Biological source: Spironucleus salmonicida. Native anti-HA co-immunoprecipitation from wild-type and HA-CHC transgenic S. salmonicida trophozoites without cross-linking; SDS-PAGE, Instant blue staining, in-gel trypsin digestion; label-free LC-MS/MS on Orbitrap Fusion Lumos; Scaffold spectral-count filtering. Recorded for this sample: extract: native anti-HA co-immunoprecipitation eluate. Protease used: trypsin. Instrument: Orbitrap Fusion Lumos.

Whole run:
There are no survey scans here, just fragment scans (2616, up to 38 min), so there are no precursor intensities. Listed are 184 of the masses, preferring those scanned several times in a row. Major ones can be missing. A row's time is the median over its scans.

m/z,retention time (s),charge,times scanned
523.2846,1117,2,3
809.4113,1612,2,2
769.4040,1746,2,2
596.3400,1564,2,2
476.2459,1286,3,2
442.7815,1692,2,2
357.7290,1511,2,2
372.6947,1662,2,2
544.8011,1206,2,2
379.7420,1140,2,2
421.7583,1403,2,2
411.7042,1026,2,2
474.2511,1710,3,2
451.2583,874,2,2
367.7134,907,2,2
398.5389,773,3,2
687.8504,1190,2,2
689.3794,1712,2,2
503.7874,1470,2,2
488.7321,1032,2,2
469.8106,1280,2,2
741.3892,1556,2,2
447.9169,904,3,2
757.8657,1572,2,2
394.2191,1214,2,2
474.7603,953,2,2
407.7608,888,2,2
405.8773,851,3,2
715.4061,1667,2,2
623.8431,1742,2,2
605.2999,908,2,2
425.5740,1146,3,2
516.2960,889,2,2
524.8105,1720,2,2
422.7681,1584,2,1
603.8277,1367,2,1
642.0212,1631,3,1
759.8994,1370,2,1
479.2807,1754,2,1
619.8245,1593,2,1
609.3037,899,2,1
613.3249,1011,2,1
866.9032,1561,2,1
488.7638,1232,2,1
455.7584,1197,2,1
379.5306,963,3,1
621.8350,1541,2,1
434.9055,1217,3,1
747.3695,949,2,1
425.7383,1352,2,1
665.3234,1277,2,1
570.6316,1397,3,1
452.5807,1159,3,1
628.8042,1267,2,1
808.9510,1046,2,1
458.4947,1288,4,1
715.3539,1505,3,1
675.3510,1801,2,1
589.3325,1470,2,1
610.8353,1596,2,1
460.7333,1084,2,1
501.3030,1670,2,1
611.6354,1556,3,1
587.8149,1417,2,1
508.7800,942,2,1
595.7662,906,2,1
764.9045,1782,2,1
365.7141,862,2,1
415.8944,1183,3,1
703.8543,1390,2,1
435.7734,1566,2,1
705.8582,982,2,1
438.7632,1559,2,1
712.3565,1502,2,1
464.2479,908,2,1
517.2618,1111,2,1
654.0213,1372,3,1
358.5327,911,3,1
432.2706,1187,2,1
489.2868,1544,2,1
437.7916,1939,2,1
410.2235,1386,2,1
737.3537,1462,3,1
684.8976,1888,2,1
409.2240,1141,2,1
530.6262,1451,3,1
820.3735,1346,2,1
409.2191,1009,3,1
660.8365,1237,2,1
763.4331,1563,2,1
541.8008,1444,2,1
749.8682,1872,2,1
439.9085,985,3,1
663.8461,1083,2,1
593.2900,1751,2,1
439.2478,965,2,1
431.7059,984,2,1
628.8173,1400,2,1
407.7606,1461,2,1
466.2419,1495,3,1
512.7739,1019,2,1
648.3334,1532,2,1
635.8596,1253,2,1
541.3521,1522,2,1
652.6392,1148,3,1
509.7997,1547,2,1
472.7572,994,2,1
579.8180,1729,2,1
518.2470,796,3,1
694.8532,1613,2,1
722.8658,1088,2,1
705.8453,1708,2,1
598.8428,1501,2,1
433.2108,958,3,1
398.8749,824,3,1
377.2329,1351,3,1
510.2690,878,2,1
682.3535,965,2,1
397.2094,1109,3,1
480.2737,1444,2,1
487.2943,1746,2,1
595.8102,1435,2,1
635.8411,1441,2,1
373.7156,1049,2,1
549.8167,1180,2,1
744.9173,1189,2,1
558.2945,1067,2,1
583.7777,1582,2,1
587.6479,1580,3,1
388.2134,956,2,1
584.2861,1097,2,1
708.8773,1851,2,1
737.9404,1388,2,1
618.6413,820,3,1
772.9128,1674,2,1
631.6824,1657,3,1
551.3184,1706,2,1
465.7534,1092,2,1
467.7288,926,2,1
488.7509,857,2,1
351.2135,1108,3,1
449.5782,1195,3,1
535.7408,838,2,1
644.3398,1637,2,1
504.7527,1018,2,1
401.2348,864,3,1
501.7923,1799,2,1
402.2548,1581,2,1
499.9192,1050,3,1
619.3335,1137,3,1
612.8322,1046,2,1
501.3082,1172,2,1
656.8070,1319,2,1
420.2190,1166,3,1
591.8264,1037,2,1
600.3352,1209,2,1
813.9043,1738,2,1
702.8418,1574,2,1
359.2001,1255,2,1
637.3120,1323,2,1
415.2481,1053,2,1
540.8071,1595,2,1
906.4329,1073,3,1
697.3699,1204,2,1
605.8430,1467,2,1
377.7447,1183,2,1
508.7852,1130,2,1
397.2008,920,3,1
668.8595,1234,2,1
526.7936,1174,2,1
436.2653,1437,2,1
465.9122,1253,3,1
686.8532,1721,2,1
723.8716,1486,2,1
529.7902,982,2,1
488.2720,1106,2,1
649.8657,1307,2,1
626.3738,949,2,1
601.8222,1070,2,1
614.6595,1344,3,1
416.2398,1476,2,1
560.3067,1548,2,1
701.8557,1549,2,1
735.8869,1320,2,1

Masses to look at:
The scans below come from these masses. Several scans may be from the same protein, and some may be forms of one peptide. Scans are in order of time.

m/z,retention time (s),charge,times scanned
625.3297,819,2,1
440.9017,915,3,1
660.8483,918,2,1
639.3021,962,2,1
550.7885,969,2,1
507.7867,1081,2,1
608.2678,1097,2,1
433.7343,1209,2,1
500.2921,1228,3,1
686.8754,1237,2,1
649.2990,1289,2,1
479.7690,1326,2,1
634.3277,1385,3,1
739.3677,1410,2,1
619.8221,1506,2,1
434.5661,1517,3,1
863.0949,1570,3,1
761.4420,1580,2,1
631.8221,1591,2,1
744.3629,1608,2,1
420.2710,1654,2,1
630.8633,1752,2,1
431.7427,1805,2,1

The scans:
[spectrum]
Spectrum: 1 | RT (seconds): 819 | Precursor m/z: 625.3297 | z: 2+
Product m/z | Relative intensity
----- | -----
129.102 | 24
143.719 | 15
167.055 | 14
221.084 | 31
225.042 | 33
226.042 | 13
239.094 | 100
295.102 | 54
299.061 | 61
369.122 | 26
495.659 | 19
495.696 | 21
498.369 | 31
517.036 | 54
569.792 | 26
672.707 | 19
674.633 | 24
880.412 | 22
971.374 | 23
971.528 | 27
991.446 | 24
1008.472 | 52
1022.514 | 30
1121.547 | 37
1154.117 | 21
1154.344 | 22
Annotated peaks: {"880.412": "y7", "1008.472": "y8 +Q", "1121.547": "y9 +L", "129.102": "y1-H2O", "991.446": "y8-NH3"}
Suggested sequence: KLQQYQDQAK 0.90

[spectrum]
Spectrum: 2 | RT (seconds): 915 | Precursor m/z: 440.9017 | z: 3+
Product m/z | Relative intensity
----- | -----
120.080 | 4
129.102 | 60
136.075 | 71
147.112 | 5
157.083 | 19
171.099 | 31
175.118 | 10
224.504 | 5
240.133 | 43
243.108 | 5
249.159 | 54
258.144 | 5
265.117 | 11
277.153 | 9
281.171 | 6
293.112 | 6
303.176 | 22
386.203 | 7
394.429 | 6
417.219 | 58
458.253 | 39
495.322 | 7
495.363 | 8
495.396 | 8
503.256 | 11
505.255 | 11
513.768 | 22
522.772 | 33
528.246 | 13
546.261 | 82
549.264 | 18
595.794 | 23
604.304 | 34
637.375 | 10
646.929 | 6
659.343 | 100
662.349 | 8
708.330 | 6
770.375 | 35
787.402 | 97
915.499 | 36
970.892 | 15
Annotated peaks: {"175.118": "y1 +R", "303.176": "y2 +Q", "417.219": "y3 +N", "546.261": "y4 +E", "659.343": "y5 +I", "787.402": "y6 +Q", "915.499": "y7 +K", "458.253": "y7^2", "522.772": "y8^2 +E", "604.304": "y9^2 +Y", "277.153": "b2 +LY", "662.349": "b5 +EKQ", "528.246": "y4-H2O", "770.375": "y6-NH3", "513.768": "y8-H2O^2", "595.794": "y9-NH3^2", "249.159": "a2", "240.133": "int(EK-H2O)", "243.108": "int(NQ)", "258.144": "int(EK)", "265.117": "int(YE-CO)", "293.112": "int(YE)", "386.203": "int(EKQ)", "549.264": "int(YEKQ)", "136.075": "immonium Y"}
Suggested sequence: LYEKQIENQR 0.99

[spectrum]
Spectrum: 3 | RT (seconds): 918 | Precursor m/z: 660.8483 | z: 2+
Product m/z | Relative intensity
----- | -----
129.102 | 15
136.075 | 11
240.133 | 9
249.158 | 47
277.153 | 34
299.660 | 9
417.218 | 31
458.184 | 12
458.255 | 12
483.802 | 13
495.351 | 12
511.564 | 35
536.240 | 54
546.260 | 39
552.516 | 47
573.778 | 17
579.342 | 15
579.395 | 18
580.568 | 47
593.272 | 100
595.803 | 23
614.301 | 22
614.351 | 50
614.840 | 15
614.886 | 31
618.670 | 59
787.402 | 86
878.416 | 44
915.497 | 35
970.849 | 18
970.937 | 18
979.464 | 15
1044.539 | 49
Same neutral mass as scan 2, in a different charge state and at about the same time. Recurring here: that scan's b2, y3, y4, y6, y7 and y7^2.
Annotated peaks: {"417.218": "y3 +NQR", "546.260": "y4 +E", "787.402": "y6 +QI", "915.497": "y7 +K", "458.255": "y7^2", "1044.539": "y8 +E", "277.153": "b2 +LY", "249.158": "a2", "136.075": "immonium Y"}
Suggested sequence: LYEKQIENQR 0.99

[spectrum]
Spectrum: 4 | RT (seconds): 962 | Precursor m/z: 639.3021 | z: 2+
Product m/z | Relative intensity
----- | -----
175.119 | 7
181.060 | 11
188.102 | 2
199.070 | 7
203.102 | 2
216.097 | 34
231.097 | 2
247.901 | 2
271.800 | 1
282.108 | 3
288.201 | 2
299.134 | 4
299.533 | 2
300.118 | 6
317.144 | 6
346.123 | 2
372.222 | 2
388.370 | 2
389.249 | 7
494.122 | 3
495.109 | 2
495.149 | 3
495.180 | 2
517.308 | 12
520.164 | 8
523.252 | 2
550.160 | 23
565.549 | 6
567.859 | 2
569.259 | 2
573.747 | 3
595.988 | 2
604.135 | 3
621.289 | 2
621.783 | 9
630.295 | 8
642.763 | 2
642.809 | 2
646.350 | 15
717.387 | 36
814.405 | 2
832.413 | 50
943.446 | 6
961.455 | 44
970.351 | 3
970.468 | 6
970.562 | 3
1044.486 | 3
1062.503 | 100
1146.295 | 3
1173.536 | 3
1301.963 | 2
Annotated peaks: {"175.119": "y1 +R", "288.201": "y2 +L", "389.249": "y3 +T", "517.308": "y4 +Q", "646.350": "y5 +E", "717.387": "y6 +A", "832.413": "y7 +D", "961.455": "y8 +E", "1062.503": "y9 +T", "216.097": "b2 +SQ", "317.144": "b3 +T", "372.222": "y3-NH3", "814.405": "y7-H2O", "943.446": "y8-H2O", "1044.486": "y9-H2O", "1173.536": "y10-NH3", "199.070": "b2-NH3", "299.134": "b3-H2O", "300.118": "b3-NH3", "188.102": "a2", "630.295": "parent-H2O^2", "203.102": "int(TE-CO)", "231.097": "int(TE)", "346.123": "int(TED)"}
Suggested sequence: SQTEDAEQTLR 0.99

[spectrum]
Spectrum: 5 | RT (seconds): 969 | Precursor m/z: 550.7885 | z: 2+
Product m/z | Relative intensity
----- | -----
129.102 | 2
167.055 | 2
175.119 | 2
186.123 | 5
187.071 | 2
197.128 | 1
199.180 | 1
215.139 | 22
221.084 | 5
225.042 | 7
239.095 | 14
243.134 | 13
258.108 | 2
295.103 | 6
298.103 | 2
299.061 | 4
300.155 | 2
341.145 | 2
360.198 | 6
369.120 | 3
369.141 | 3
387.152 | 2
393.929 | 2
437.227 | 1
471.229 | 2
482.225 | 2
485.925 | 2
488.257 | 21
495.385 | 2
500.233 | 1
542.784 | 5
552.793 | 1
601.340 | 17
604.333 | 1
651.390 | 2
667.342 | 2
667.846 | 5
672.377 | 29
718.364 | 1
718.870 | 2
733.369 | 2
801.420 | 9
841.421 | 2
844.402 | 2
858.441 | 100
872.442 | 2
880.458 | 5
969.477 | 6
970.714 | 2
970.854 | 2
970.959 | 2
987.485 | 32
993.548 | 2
Annotated peaks: {"175.119": "y1 +R", "360.198": "y3 +AN", "488.257": "y4 +Q", "601.340": "y5 +I", "672.377": "y6 +A", "801.420": "y7 +E", "858.441": "y8 +G", "987.485": "y9 +E", "243.134": "b2 +IE", "300.155": "b3 +G", "500.233": "b5 +EA", "471.229": "y4-NH3", "841.421": "y8-NH3", "969.477": "y9-H2O", "482.225": "b5-H2O", "215.139": "a2", "187.071": "int(EG)", "258.108": "int(GEA)", "387.152": "int(EGEA)"}
Suggested sequence: IEGEAIQANR 0.99

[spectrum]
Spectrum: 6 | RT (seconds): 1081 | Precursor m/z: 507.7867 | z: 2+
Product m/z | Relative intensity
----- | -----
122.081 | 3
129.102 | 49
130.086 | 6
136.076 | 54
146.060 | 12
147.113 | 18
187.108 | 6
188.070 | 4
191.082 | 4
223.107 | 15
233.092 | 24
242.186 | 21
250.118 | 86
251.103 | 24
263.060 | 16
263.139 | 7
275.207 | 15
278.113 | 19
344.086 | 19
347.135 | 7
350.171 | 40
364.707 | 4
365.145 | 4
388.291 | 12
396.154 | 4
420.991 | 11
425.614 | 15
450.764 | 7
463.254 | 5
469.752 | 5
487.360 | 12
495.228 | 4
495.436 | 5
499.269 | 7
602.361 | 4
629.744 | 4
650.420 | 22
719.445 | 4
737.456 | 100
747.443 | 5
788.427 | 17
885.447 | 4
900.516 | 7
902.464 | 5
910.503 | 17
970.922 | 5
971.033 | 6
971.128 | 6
Annotated peaks: {"147.113": "y1 +K", "275.207": "y2 +K", "388.291": "y3 +L", "487.360": "y4 +V", "650.420": "y5 +Y", "737.456": "y6 +S", "900.516": "y7 +Y", "450.764": "y7^2", "278.113": "b2 +NY", "365.145": "b3 +S", "129.102": "y1-H2O", "130.086": "y1-NH3", "719.445": "y6-H2O", "347.135": "b3-H2O", "250.118": "a2", "499.269": "parent-NH3^2", "223.107": "int(YS-CO)", "233.092": "int(YS-H2O)", "242.186": "int(LK)", "251.103": "int(YS)", "263.139": "int(YV)", "350.171": "int(SYV)", "463.254": "int(SYVL)", "136.076": "immonium Y"}
Suggested sequence: NYSYVLKK 0.99

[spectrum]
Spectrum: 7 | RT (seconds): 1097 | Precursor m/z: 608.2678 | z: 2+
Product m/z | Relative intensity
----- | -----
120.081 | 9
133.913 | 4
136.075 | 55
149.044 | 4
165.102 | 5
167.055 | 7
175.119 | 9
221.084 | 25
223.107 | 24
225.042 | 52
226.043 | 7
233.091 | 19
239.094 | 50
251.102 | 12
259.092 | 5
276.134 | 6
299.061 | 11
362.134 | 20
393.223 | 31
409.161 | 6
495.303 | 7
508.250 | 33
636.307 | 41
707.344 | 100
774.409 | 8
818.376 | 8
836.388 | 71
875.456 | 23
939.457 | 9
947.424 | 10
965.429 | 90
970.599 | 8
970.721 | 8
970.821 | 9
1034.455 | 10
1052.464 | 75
Annotated peaks: {"175.119": "y1 +R", "393.223": "y3 +FA", "508.250": "y4 +D", "636.307": "y5 +Q", "707.344": "y6 +A", "836.388": "y7 +E", "965.429": "y8 +E", "1052.464": "y9 +S", "251.102": "b2 +YS", "818.376": "y7-H2O", "947.424": "y8-H2O", "1034.455": "y9-H2O", "233.091": "b2-H2O", "362.134": "b3-H2O", "223.107": "a2", "259.092": "int(EE)", "120.081": "immonium F", "136.075": "immonium Y"}
Suggested sequence: YSEEAQDFAR 0.99

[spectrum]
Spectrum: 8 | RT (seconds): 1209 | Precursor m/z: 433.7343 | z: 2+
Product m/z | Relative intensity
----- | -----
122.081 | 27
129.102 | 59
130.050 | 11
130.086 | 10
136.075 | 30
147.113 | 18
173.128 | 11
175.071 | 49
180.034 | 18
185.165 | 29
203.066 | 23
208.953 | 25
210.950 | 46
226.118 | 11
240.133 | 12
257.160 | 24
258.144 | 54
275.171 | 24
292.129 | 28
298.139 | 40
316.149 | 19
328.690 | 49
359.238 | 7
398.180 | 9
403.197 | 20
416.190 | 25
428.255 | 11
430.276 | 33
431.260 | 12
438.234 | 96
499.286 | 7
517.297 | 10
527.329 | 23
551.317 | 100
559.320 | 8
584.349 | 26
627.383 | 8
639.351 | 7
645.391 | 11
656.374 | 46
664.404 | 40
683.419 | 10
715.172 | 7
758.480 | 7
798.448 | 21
Annotated peaks: {"147.113": "y1 +K", "275.171": "y2 +Q", "438.234": "y3 +Y", "551.317": "y4 +L", "664.404": "y5 +L", "203.066": "b2 +DS", "316.149": "b3 +L", "129.102": "y1-H2O", "130.086": "y1-NH3", "257.160": "y2-H2O", "258.144": "y2-NH3", "298.139": "b3-H2O", "175.071": "a2", "292.129": "int(YQ)", "136.075": "immonium Y"}
Suggested sequence: DSLLYQK 0.80 or DSILYQK 0.15
Mass alone cannot separate the I and L versions.

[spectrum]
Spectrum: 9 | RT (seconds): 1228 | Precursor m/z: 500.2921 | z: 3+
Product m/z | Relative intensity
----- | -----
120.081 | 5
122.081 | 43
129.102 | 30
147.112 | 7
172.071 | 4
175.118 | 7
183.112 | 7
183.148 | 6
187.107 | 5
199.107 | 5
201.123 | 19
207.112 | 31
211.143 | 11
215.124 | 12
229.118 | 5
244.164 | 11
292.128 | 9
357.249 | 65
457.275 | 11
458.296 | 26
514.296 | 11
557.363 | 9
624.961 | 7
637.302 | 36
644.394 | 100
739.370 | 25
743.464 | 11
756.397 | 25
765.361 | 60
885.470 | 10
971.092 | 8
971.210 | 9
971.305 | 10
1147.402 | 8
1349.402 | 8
Annotated peaks: {"147.112": "y1 +K", "357.249": "y3 +PI", "458.296": "y4 +T", "557.363": "y5 +V", "644.394": "y6 +S", "743.464": "y7 +V", "457.275": "b4", "514.296": "b5 +G", "756.397": "b7 +NQ", "129.102": "y1-H2O", "739.370": "b7-NH3", "172.071": "int(GN)", "183.112": "int(VT-H2O)", "183.148": "int(PI-CO)", "187.107": "int(VS)", "199.107": "int(TP)", "201.123": "int(VT)", "211.143": "int(PI)"}
Suggested sequence: KNTIGNQVSVTPIK 0.99

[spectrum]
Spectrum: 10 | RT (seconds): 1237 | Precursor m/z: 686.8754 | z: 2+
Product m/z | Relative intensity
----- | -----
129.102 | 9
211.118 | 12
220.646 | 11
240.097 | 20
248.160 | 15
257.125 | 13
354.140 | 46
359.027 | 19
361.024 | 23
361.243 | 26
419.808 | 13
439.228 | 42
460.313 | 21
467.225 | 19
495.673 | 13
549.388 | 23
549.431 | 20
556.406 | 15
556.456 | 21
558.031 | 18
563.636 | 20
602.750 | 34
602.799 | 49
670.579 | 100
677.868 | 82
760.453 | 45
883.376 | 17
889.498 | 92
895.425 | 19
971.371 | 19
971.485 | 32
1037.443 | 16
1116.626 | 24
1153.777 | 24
Annotated peaks: {"248.160": "y2 +TK", "361.243": "y3 +I", "460.313": "y4 +V", "760.453": "y7 +SNV", "889.498": "y8 +E", "1116.626": "y10 +NI", "257.125": "b2 +QQ", "129.102": "y1-H2O", "240.097": "b2-NH3", "354.140": "b3-NH3", "467.225": "b4-NH3", "895.425": "b8-H2O", "677.868": "parent-H2O^2"}
Suggested sequence: QQNIESNVVITK 0.99

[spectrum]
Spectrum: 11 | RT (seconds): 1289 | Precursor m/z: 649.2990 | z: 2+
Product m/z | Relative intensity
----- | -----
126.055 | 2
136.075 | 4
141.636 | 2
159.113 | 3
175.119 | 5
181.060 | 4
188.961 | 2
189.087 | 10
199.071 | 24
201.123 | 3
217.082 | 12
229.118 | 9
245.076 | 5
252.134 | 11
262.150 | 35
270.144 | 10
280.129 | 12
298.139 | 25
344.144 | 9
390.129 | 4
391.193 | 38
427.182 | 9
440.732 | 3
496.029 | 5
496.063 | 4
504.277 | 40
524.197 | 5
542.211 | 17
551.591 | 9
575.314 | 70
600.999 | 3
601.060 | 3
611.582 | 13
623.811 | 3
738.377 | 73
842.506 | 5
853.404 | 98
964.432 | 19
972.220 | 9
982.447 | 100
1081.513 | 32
Annotated peaks: {"175.119": "y1 +R", "262.150": "y2 +S", "391.193": "y3 +E", "504.277": "y4 +I", "575.314": "y5 +A", "738.377": "y6 +Y", "853.404": "y7 +D", "982.447": "y8 +E", "1081.513": "y9 +V", "217.082": "b2 +ES", "964.432": "y8-H2O", "199.071": "b2-H2O", "298.139": "b3-H2O", "427.182": "b4-H2O", "542.211": "b5-H2O", "189.087": "a2", "201.123": "int(VE-CO)", "229.118": "int(VE)", "245.076": "int(ED)", "344.144": "int(VED)", "136.075": "immonium Y"}
Suggested sequence: ESVEDYAIESR 0.99

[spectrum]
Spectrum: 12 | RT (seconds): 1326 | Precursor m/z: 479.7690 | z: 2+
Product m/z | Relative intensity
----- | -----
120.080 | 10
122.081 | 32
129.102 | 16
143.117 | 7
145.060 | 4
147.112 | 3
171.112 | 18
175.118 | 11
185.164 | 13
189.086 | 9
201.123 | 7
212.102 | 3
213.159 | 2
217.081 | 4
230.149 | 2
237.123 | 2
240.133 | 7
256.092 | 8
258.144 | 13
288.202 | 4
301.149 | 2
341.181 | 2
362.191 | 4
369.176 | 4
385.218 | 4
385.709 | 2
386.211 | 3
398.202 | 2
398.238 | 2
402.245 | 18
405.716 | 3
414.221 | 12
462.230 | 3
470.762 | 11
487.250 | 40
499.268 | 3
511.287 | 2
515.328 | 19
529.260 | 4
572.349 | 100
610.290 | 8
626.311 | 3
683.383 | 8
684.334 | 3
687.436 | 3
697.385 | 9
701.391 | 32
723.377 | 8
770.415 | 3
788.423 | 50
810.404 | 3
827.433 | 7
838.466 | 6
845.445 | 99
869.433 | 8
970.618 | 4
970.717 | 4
Annotated peaks: {"175.118": "y1 +R", "288.202": "y2 +L", "402.245": "y3 +N", "515.328": "y4 +L", "572.349": "y5 +G", "701.391": "y6 +E", "788.423": "y7 +S", "845.445": "y8 +G", "171.112": "b2 +LG", "258.144": "b3 +S", "385.218": "y3-NH3", "683.383": "y6-H2O", "770.415": "y7-H2O", "385.709": "y7-H2O^2", "827.433": "y8-H2O", "414.221": "y8-H2O^2", "240.133": "b3-H2O", "369.176": "b4-H2O", "143.117": "a2", "230.149": "a3", "470.762": "parent-H2O^2", "145.060": "int(GS)", "189.086": "int(SE-CO)", "217.081": "int(SE)", "398.238": "int(GLNL)"}
Suggested sequence: LGSEGLNLR 0.99

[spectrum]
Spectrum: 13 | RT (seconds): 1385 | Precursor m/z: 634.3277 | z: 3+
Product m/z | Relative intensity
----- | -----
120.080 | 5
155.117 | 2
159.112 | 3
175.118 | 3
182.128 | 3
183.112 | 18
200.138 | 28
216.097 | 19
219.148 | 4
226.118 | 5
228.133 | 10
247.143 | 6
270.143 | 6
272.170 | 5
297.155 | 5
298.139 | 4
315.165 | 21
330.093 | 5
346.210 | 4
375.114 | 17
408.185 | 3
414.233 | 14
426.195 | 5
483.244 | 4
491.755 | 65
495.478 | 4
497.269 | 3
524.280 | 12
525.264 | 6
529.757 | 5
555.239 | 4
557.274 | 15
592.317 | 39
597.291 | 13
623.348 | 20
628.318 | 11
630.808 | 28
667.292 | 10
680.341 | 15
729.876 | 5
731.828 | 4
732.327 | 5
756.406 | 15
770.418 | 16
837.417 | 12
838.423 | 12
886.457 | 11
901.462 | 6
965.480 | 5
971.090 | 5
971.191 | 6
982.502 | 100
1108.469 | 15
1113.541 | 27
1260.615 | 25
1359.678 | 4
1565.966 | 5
Annotated peaks: {"175.118": "y1 +R", "272.170": "y2 +P", "756.406": "y6", "982.502": "y8 +PE", "491.755": "y8^2", "1113.541": "y9 +M", "557.274": "y9^2", "1260.615": "y10 +F", "630.808": "y10^2", "1359.678": "y11 +V", "680.341": "y11^2", "729.876": "y12^2 +V", "837.417": "y14^2 +SQ", "228.133": "b2 +QV", "315.165": "b3 +S", "965.480": "y8-NH3", "483.244": "y8-NH3^2", "297.155": "b3-H2O", "298.139": "b3-NH3", "426.195": "b4-NH3", "524.280": "b5-H2O", "525.264": "b5-NH3", "623.348": "b6-H2O", "770.418": "b7-H2O", "901.462": "b8-H2O", "200.138": "a2", "628.318": "parent-H2O^3", "216.097": "int(SQ)", "219.148": "int(VF-CO)", "247.143": "int(VF)", "346.210": "int(VVF)", "414.233": "int(VSQV)", "120.080": "immonium F"}
Suggested sequence: QVSQVVFMPEQNKNPR 0.99

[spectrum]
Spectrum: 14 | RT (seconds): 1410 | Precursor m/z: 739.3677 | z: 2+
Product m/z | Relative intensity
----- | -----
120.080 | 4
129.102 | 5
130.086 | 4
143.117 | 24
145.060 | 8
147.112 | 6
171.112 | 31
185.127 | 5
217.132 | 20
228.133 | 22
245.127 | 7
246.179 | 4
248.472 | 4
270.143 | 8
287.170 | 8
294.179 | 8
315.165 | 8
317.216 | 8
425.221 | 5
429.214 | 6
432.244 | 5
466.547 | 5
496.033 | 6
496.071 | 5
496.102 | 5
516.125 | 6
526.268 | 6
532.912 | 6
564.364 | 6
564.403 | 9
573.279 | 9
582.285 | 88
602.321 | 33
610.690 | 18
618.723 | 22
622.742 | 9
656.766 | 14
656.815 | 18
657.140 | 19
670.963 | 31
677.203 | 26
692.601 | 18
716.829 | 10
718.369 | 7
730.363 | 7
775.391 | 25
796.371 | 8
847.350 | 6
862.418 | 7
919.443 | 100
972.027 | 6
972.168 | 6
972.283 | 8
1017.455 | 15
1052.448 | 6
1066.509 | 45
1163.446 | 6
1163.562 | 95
Annotated peaks: {"147.112": "y1 +K", "246.179": "y2 +V", "317.216": "y3 +A", "432.244": "y4 +D", "718.369": "y7 +SQA", "775.391": "y8 +G", "862.418": "y9 +S", "919.443": "y10 +G", "1066.509": "y11 +F", "1163.562": "y12 +P", "582.285": "y12^2", "171.112": "b2 +GL", "228.133": "b3 +G", "315.165": "b4 +S", "129.102": "y1-H2O", "130.086": "y1-NH3", "573.279": "y12-H2O^2", "143.117": "a2", "287.170": "a4", "730.363": "parent-H2O^2", "145.060": "int(GS)", "217.132": "int(PF-CO)", "245.127": "int(PF)", "120.080": "immonium F"}
Suggested sequence: GLGSPFGSGSQADAVK 0.99

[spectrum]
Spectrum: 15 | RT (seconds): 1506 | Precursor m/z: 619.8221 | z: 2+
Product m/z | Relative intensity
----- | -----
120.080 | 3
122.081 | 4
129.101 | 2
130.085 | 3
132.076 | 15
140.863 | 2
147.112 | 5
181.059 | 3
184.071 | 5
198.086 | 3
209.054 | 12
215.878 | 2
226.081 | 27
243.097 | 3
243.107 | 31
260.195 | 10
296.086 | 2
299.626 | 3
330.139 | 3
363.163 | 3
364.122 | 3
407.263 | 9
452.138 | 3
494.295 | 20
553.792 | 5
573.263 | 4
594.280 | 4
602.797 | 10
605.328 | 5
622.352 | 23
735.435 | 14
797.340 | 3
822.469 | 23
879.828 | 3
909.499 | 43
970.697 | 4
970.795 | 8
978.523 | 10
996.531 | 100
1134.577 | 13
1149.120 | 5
Annotated peaks: {"147.112": "y1 +K", "260.195": "y2 +I", "407.263": "y3 +F", "494.295": "y4 +S", "622.352": "y5 +Q", "735.435": "y6 +L", "822.469": "y7 +S", "909.499": "y8 +S", "996.531": "y9 +S", "243.107": "b2 +NQ", "330.139": "b3 +S", "129.101": "y1-H2O", "130.085": "y1-NH3", "605.328": "y5-NH3", "978.523": "y9-H2O", "553.792": "y10-H2O^2", "226.081": "b2-NH3", "363.163": "int(QSF)", "120.080": "immonium F"}
Suggested sequence: NQSSSLQSFIK 0.99

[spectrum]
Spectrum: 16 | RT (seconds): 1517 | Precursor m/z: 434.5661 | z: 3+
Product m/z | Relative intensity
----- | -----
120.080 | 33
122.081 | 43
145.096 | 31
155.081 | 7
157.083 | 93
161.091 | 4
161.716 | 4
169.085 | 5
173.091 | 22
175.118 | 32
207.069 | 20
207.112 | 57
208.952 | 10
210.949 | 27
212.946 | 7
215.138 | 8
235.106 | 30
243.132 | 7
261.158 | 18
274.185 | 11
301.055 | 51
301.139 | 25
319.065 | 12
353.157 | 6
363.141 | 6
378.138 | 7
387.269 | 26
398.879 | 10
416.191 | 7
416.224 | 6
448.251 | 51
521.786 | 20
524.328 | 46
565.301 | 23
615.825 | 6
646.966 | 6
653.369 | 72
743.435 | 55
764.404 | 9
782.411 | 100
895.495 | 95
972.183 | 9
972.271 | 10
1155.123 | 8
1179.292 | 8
Annotated peaks: {"175.118": "y1 +R", "274.185": "y2 +V", "387.269": "y3 +L", "524.328": "y4 +H", "653.369": "y5 +E", "782.411": "y6 +E", "895.495": "y7 +L", "448.251": "y7^2", "521.786": "y8^2 +F", "565.301": "y9^2 +S", "615.825": "y10^2 +T", "173.091": "b2 +AT", "764.404": "y6-H2O", "155.081": "b2-H2O", "145.096": "a2", "207.112": "int(SF-CO)", "215.138": "int(LE-CO)", "235.106": "int(SF)", "243.132": "int(LE)", "261.158": "int(FL)", "120.080": "immonium F"}
Suggested sequence: ATSFLEEHLVR 0.99

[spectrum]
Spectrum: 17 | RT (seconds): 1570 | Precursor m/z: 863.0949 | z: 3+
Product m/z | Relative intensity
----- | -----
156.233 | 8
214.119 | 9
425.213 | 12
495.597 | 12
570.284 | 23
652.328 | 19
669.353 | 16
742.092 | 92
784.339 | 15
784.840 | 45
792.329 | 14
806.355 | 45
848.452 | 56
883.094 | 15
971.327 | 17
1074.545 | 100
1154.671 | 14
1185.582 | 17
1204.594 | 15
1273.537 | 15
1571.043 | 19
Annotated peaks: {"652.328": "y5", "848.452": "y7 +PV", "1074.545": "y9 +PE", "214.119": "b2 +NV", "570.284": "b5 +VQE", "669.353": "b6 +V", "1185.582": "y10-H2O", "425.213": "int(PQQA)"}
Suggested sequence: NVVQEVPQQAYQEPEPVFETQK 0.90

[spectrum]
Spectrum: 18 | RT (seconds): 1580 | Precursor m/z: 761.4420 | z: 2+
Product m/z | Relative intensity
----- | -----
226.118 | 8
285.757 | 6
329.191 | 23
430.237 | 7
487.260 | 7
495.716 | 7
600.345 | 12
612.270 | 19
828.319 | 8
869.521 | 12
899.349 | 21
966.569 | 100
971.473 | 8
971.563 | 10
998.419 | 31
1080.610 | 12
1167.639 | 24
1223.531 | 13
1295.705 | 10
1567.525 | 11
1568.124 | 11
Annotated peaks: {"329.191": "y3 +PGR", "430.237": "y4 +T", "487.260": "y5 +G", "600.345": "y6 +I", "869.521": "y9 +GLV", "966.569": "y10 +P", "1080.610": "y11 +N", "1167.639": "y12 +S", "1295.705": "y13 +Q"}
Suggested sequence: ILQSNPGLVIGTPGR 0.99
Probably co-isolated: EGIPQVADYEDRM [z=2] - y6 828.319, y7 899.349, y8 998.419, y10 1223.531

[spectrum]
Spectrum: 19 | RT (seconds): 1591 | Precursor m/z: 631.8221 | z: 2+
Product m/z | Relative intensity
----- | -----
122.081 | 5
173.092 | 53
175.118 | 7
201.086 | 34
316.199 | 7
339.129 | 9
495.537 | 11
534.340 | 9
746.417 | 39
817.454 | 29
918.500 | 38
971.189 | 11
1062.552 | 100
Annotated peaks: {"175.118": "y1 +R", "534.340": "y4 +FVL", "746.417": "y6 +DP", "817.454": "y7 +A", "918.500": "y8 +T", "1062.552": "y10 +GS", "201.086": "b2 +AE", "173.092": "a2"}
Suggested sequence: AEGSTADPFVLR 0.99

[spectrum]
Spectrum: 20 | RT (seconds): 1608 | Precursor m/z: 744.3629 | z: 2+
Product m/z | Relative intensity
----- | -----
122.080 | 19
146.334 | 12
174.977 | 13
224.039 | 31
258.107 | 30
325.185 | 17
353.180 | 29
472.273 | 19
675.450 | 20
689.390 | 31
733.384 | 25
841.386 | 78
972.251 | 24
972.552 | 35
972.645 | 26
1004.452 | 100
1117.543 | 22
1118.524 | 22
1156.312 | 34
Annotated peaks: {"841.386": "y7", "1004.452": "y8 +Y", "1117.543": "y9 +L", "258.107": "b2 +EQ", "353.180": "b3-H2O"}
Suggested sequence: EQILYSVEDYTK 0.90

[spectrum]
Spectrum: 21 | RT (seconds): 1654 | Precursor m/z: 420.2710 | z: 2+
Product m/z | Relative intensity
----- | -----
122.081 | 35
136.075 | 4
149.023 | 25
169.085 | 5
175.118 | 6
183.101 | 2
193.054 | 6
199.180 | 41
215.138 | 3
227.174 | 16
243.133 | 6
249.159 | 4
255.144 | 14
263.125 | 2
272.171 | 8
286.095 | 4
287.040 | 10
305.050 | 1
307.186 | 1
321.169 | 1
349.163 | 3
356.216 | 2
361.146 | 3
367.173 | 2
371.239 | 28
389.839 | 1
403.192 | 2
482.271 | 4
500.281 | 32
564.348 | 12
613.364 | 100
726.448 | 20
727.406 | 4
Annotated peaks: {"175.118": "y1 +R", "272.171": "y2 +P", "371.239": "y3 +V", "500.281": "y4 +E", "613.364": "y5 +L", "307.186": "y5^2", "726.448": "y6 +L", "227.174": "b2 +LL", "255.144": "y2-NH3", "482.271": "y4-H2O", "199.180": "a2", "215.138": "int(LE-CO)", "243.133": "int(LE)", "356.216": "int(LLE)"}
Suggested sequence: LLLEVPR 0.99

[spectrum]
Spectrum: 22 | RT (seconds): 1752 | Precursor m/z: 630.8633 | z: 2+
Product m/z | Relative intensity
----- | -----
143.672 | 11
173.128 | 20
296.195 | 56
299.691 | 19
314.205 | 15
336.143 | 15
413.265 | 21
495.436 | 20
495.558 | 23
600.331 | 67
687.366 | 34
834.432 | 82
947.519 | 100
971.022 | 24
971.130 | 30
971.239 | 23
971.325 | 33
Annotated peaks: {"600.331": "y5", "687.366": "y6 +S", "834.432": "y7 +F", "947.519": "y8 +I", "314.205": "b3 +VTI", "296.195": "b3-H2O", "173.128": "a2"}
Suggested sequence: VTIIFSPNIEK 0.90

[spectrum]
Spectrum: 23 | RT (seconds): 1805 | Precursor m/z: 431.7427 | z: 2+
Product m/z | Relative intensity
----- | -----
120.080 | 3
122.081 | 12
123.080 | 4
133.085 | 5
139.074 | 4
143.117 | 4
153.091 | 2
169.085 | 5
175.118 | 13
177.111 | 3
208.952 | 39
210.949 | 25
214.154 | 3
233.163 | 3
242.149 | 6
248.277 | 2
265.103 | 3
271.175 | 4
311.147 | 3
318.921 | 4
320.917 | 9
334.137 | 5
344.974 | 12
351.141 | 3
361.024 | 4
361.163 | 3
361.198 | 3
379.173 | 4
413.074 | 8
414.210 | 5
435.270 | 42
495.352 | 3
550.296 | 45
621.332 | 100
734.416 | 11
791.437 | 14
Annotated peaks: {"175.118": "y1 +R", "435.270": "y3 +FL", "550.296": "y4 +D", "621.332": "y5 +A", "734.416": "y6 +I", "791.437": "y7 +G", "242.149": "b3 +AGI", "271.175": "y2-NH3", "214.154": "a3", "334.137": "int(ADF)", "120.080": "immonium F"}
Suggested sequence: AGIADFLR 0.99

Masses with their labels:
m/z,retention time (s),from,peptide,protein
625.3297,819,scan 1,KLQQYQDQAK,Uncharacterized protein (V6M1Z6)
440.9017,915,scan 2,LYEKQIENQR,TNase-like domain-containing protein (V6LHU4)
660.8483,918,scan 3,LYEKQIENQR,TNase-like domain-containing protein (V6LHU4)
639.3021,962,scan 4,SQTEDAEQTLR,Dynein intermediate chain (V6LHR7)
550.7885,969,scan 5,IEGEAIQANR,TNase-like domain-containing protein (V6LHU4)
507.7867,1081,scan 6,NYSYVLKK,TNase-like domain-containing protein (V6LHU4)
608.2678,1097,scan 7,YSEEAQDFAR,TNase-like domain-containing protein (V6LHU4)
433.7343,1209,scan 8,DSLLYQK (I or L uncertain),TNase-like domain-containing protein (V6LHU4)
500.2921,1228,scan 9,KNTIGNQVSVTPIK,TNase-like domain-containing protein (V6LHU4)
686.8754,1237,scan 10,QQNIESNVVITK,Microtubule-binding protein MIP-T3 (V6LW52)
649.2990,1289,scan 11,ESVEDYAIESR,TNase-like domain-containing protein (V6LHU4)
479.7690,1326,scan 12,LGSEGLNLR,Uncharacterized protein (V6M1Z6)
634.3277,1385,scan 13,QVSQVVFMPEQNKNPR,Dynein intermediate chain (V6LHR7)
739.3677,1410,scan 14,GLGSPFGSGSQADAVK,TNase-like domain-containing protein (V6LHU4)
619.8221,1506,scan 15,NQSSSLQSFIK,TNase-like domain-containing protein (V6LHU4)
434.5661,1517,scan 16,ATSFLEEHLVR,Microtubule-binding protein MIP-T3 (V6LW52)
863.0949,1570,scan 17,NVVQEVPQQAYQEPEPVFETQK,Microtubule-binding protein MIP-T3 (V6LW52)
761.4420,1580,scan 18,ILQSNPGLVIGTPGR,ATP-dependent RNA helicase (V6LSL7)
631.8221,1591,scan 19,AEGSTADPFVLR,Uncharacterized protein (V6LIK1)
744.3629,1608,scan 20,EQILYSVEDYTK,TNase-like domain-containing protein (V6LHU4)
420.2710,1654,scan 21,LLLEVPR,ATP-dependent RNA helicase (V6LSL7)
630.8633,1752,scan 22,VTIIFSPNIEK,TNase-like domain-containing protein (V6LHU4)
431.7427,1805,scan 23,AGIADFLR,Uncharacterized protein (V6LIK1)

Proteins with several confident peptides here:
- Scans 1 and 12: 2 peptides of Uncharacterized protein (SS50377_12730, V6M1Z6). These scans cover residues 72-81 and 445-453 of its 634 residues.
- Scans 2, 3, 5, 6, 7, 8, 9, 11, 14, 15, 20 and 22: 11 peptides of TNase-like domain-containing protein (SS50377_16930, V6LHU4). These scans cover residues 44-57, 83-98, 105-127, 221-228, 272-282, 432-459, 509-518 and 698-707 of its 712 residues.
- Scans 4 and 13: 2 peptides of Dynein intermediate chain (SS50377_16096, V6LHR7). These scans cover residues 78-88 and 155-170 of its 548 residues.
- Scans 10, 16 and 17: 3 peptides of Microtubule-binding protein MIP-T3 (SS50377_10955, V6LW52). These scans cover residues 136-157, 409-420 and 496-506 of its 567 residues.
- Scans 18 and 21: 2 peptides of ATP-dependent RNA helicase (SS50377_12300, V6LSL7). These scans cover residues 158-172 and 580-586 of its 716 residues.
- Scans 19 and 23: 2 peptides of Uncharacterized protein (SS50377_16044, V6LIK1). These scans cover residues 179-186 and 562-573 of its 735 residues.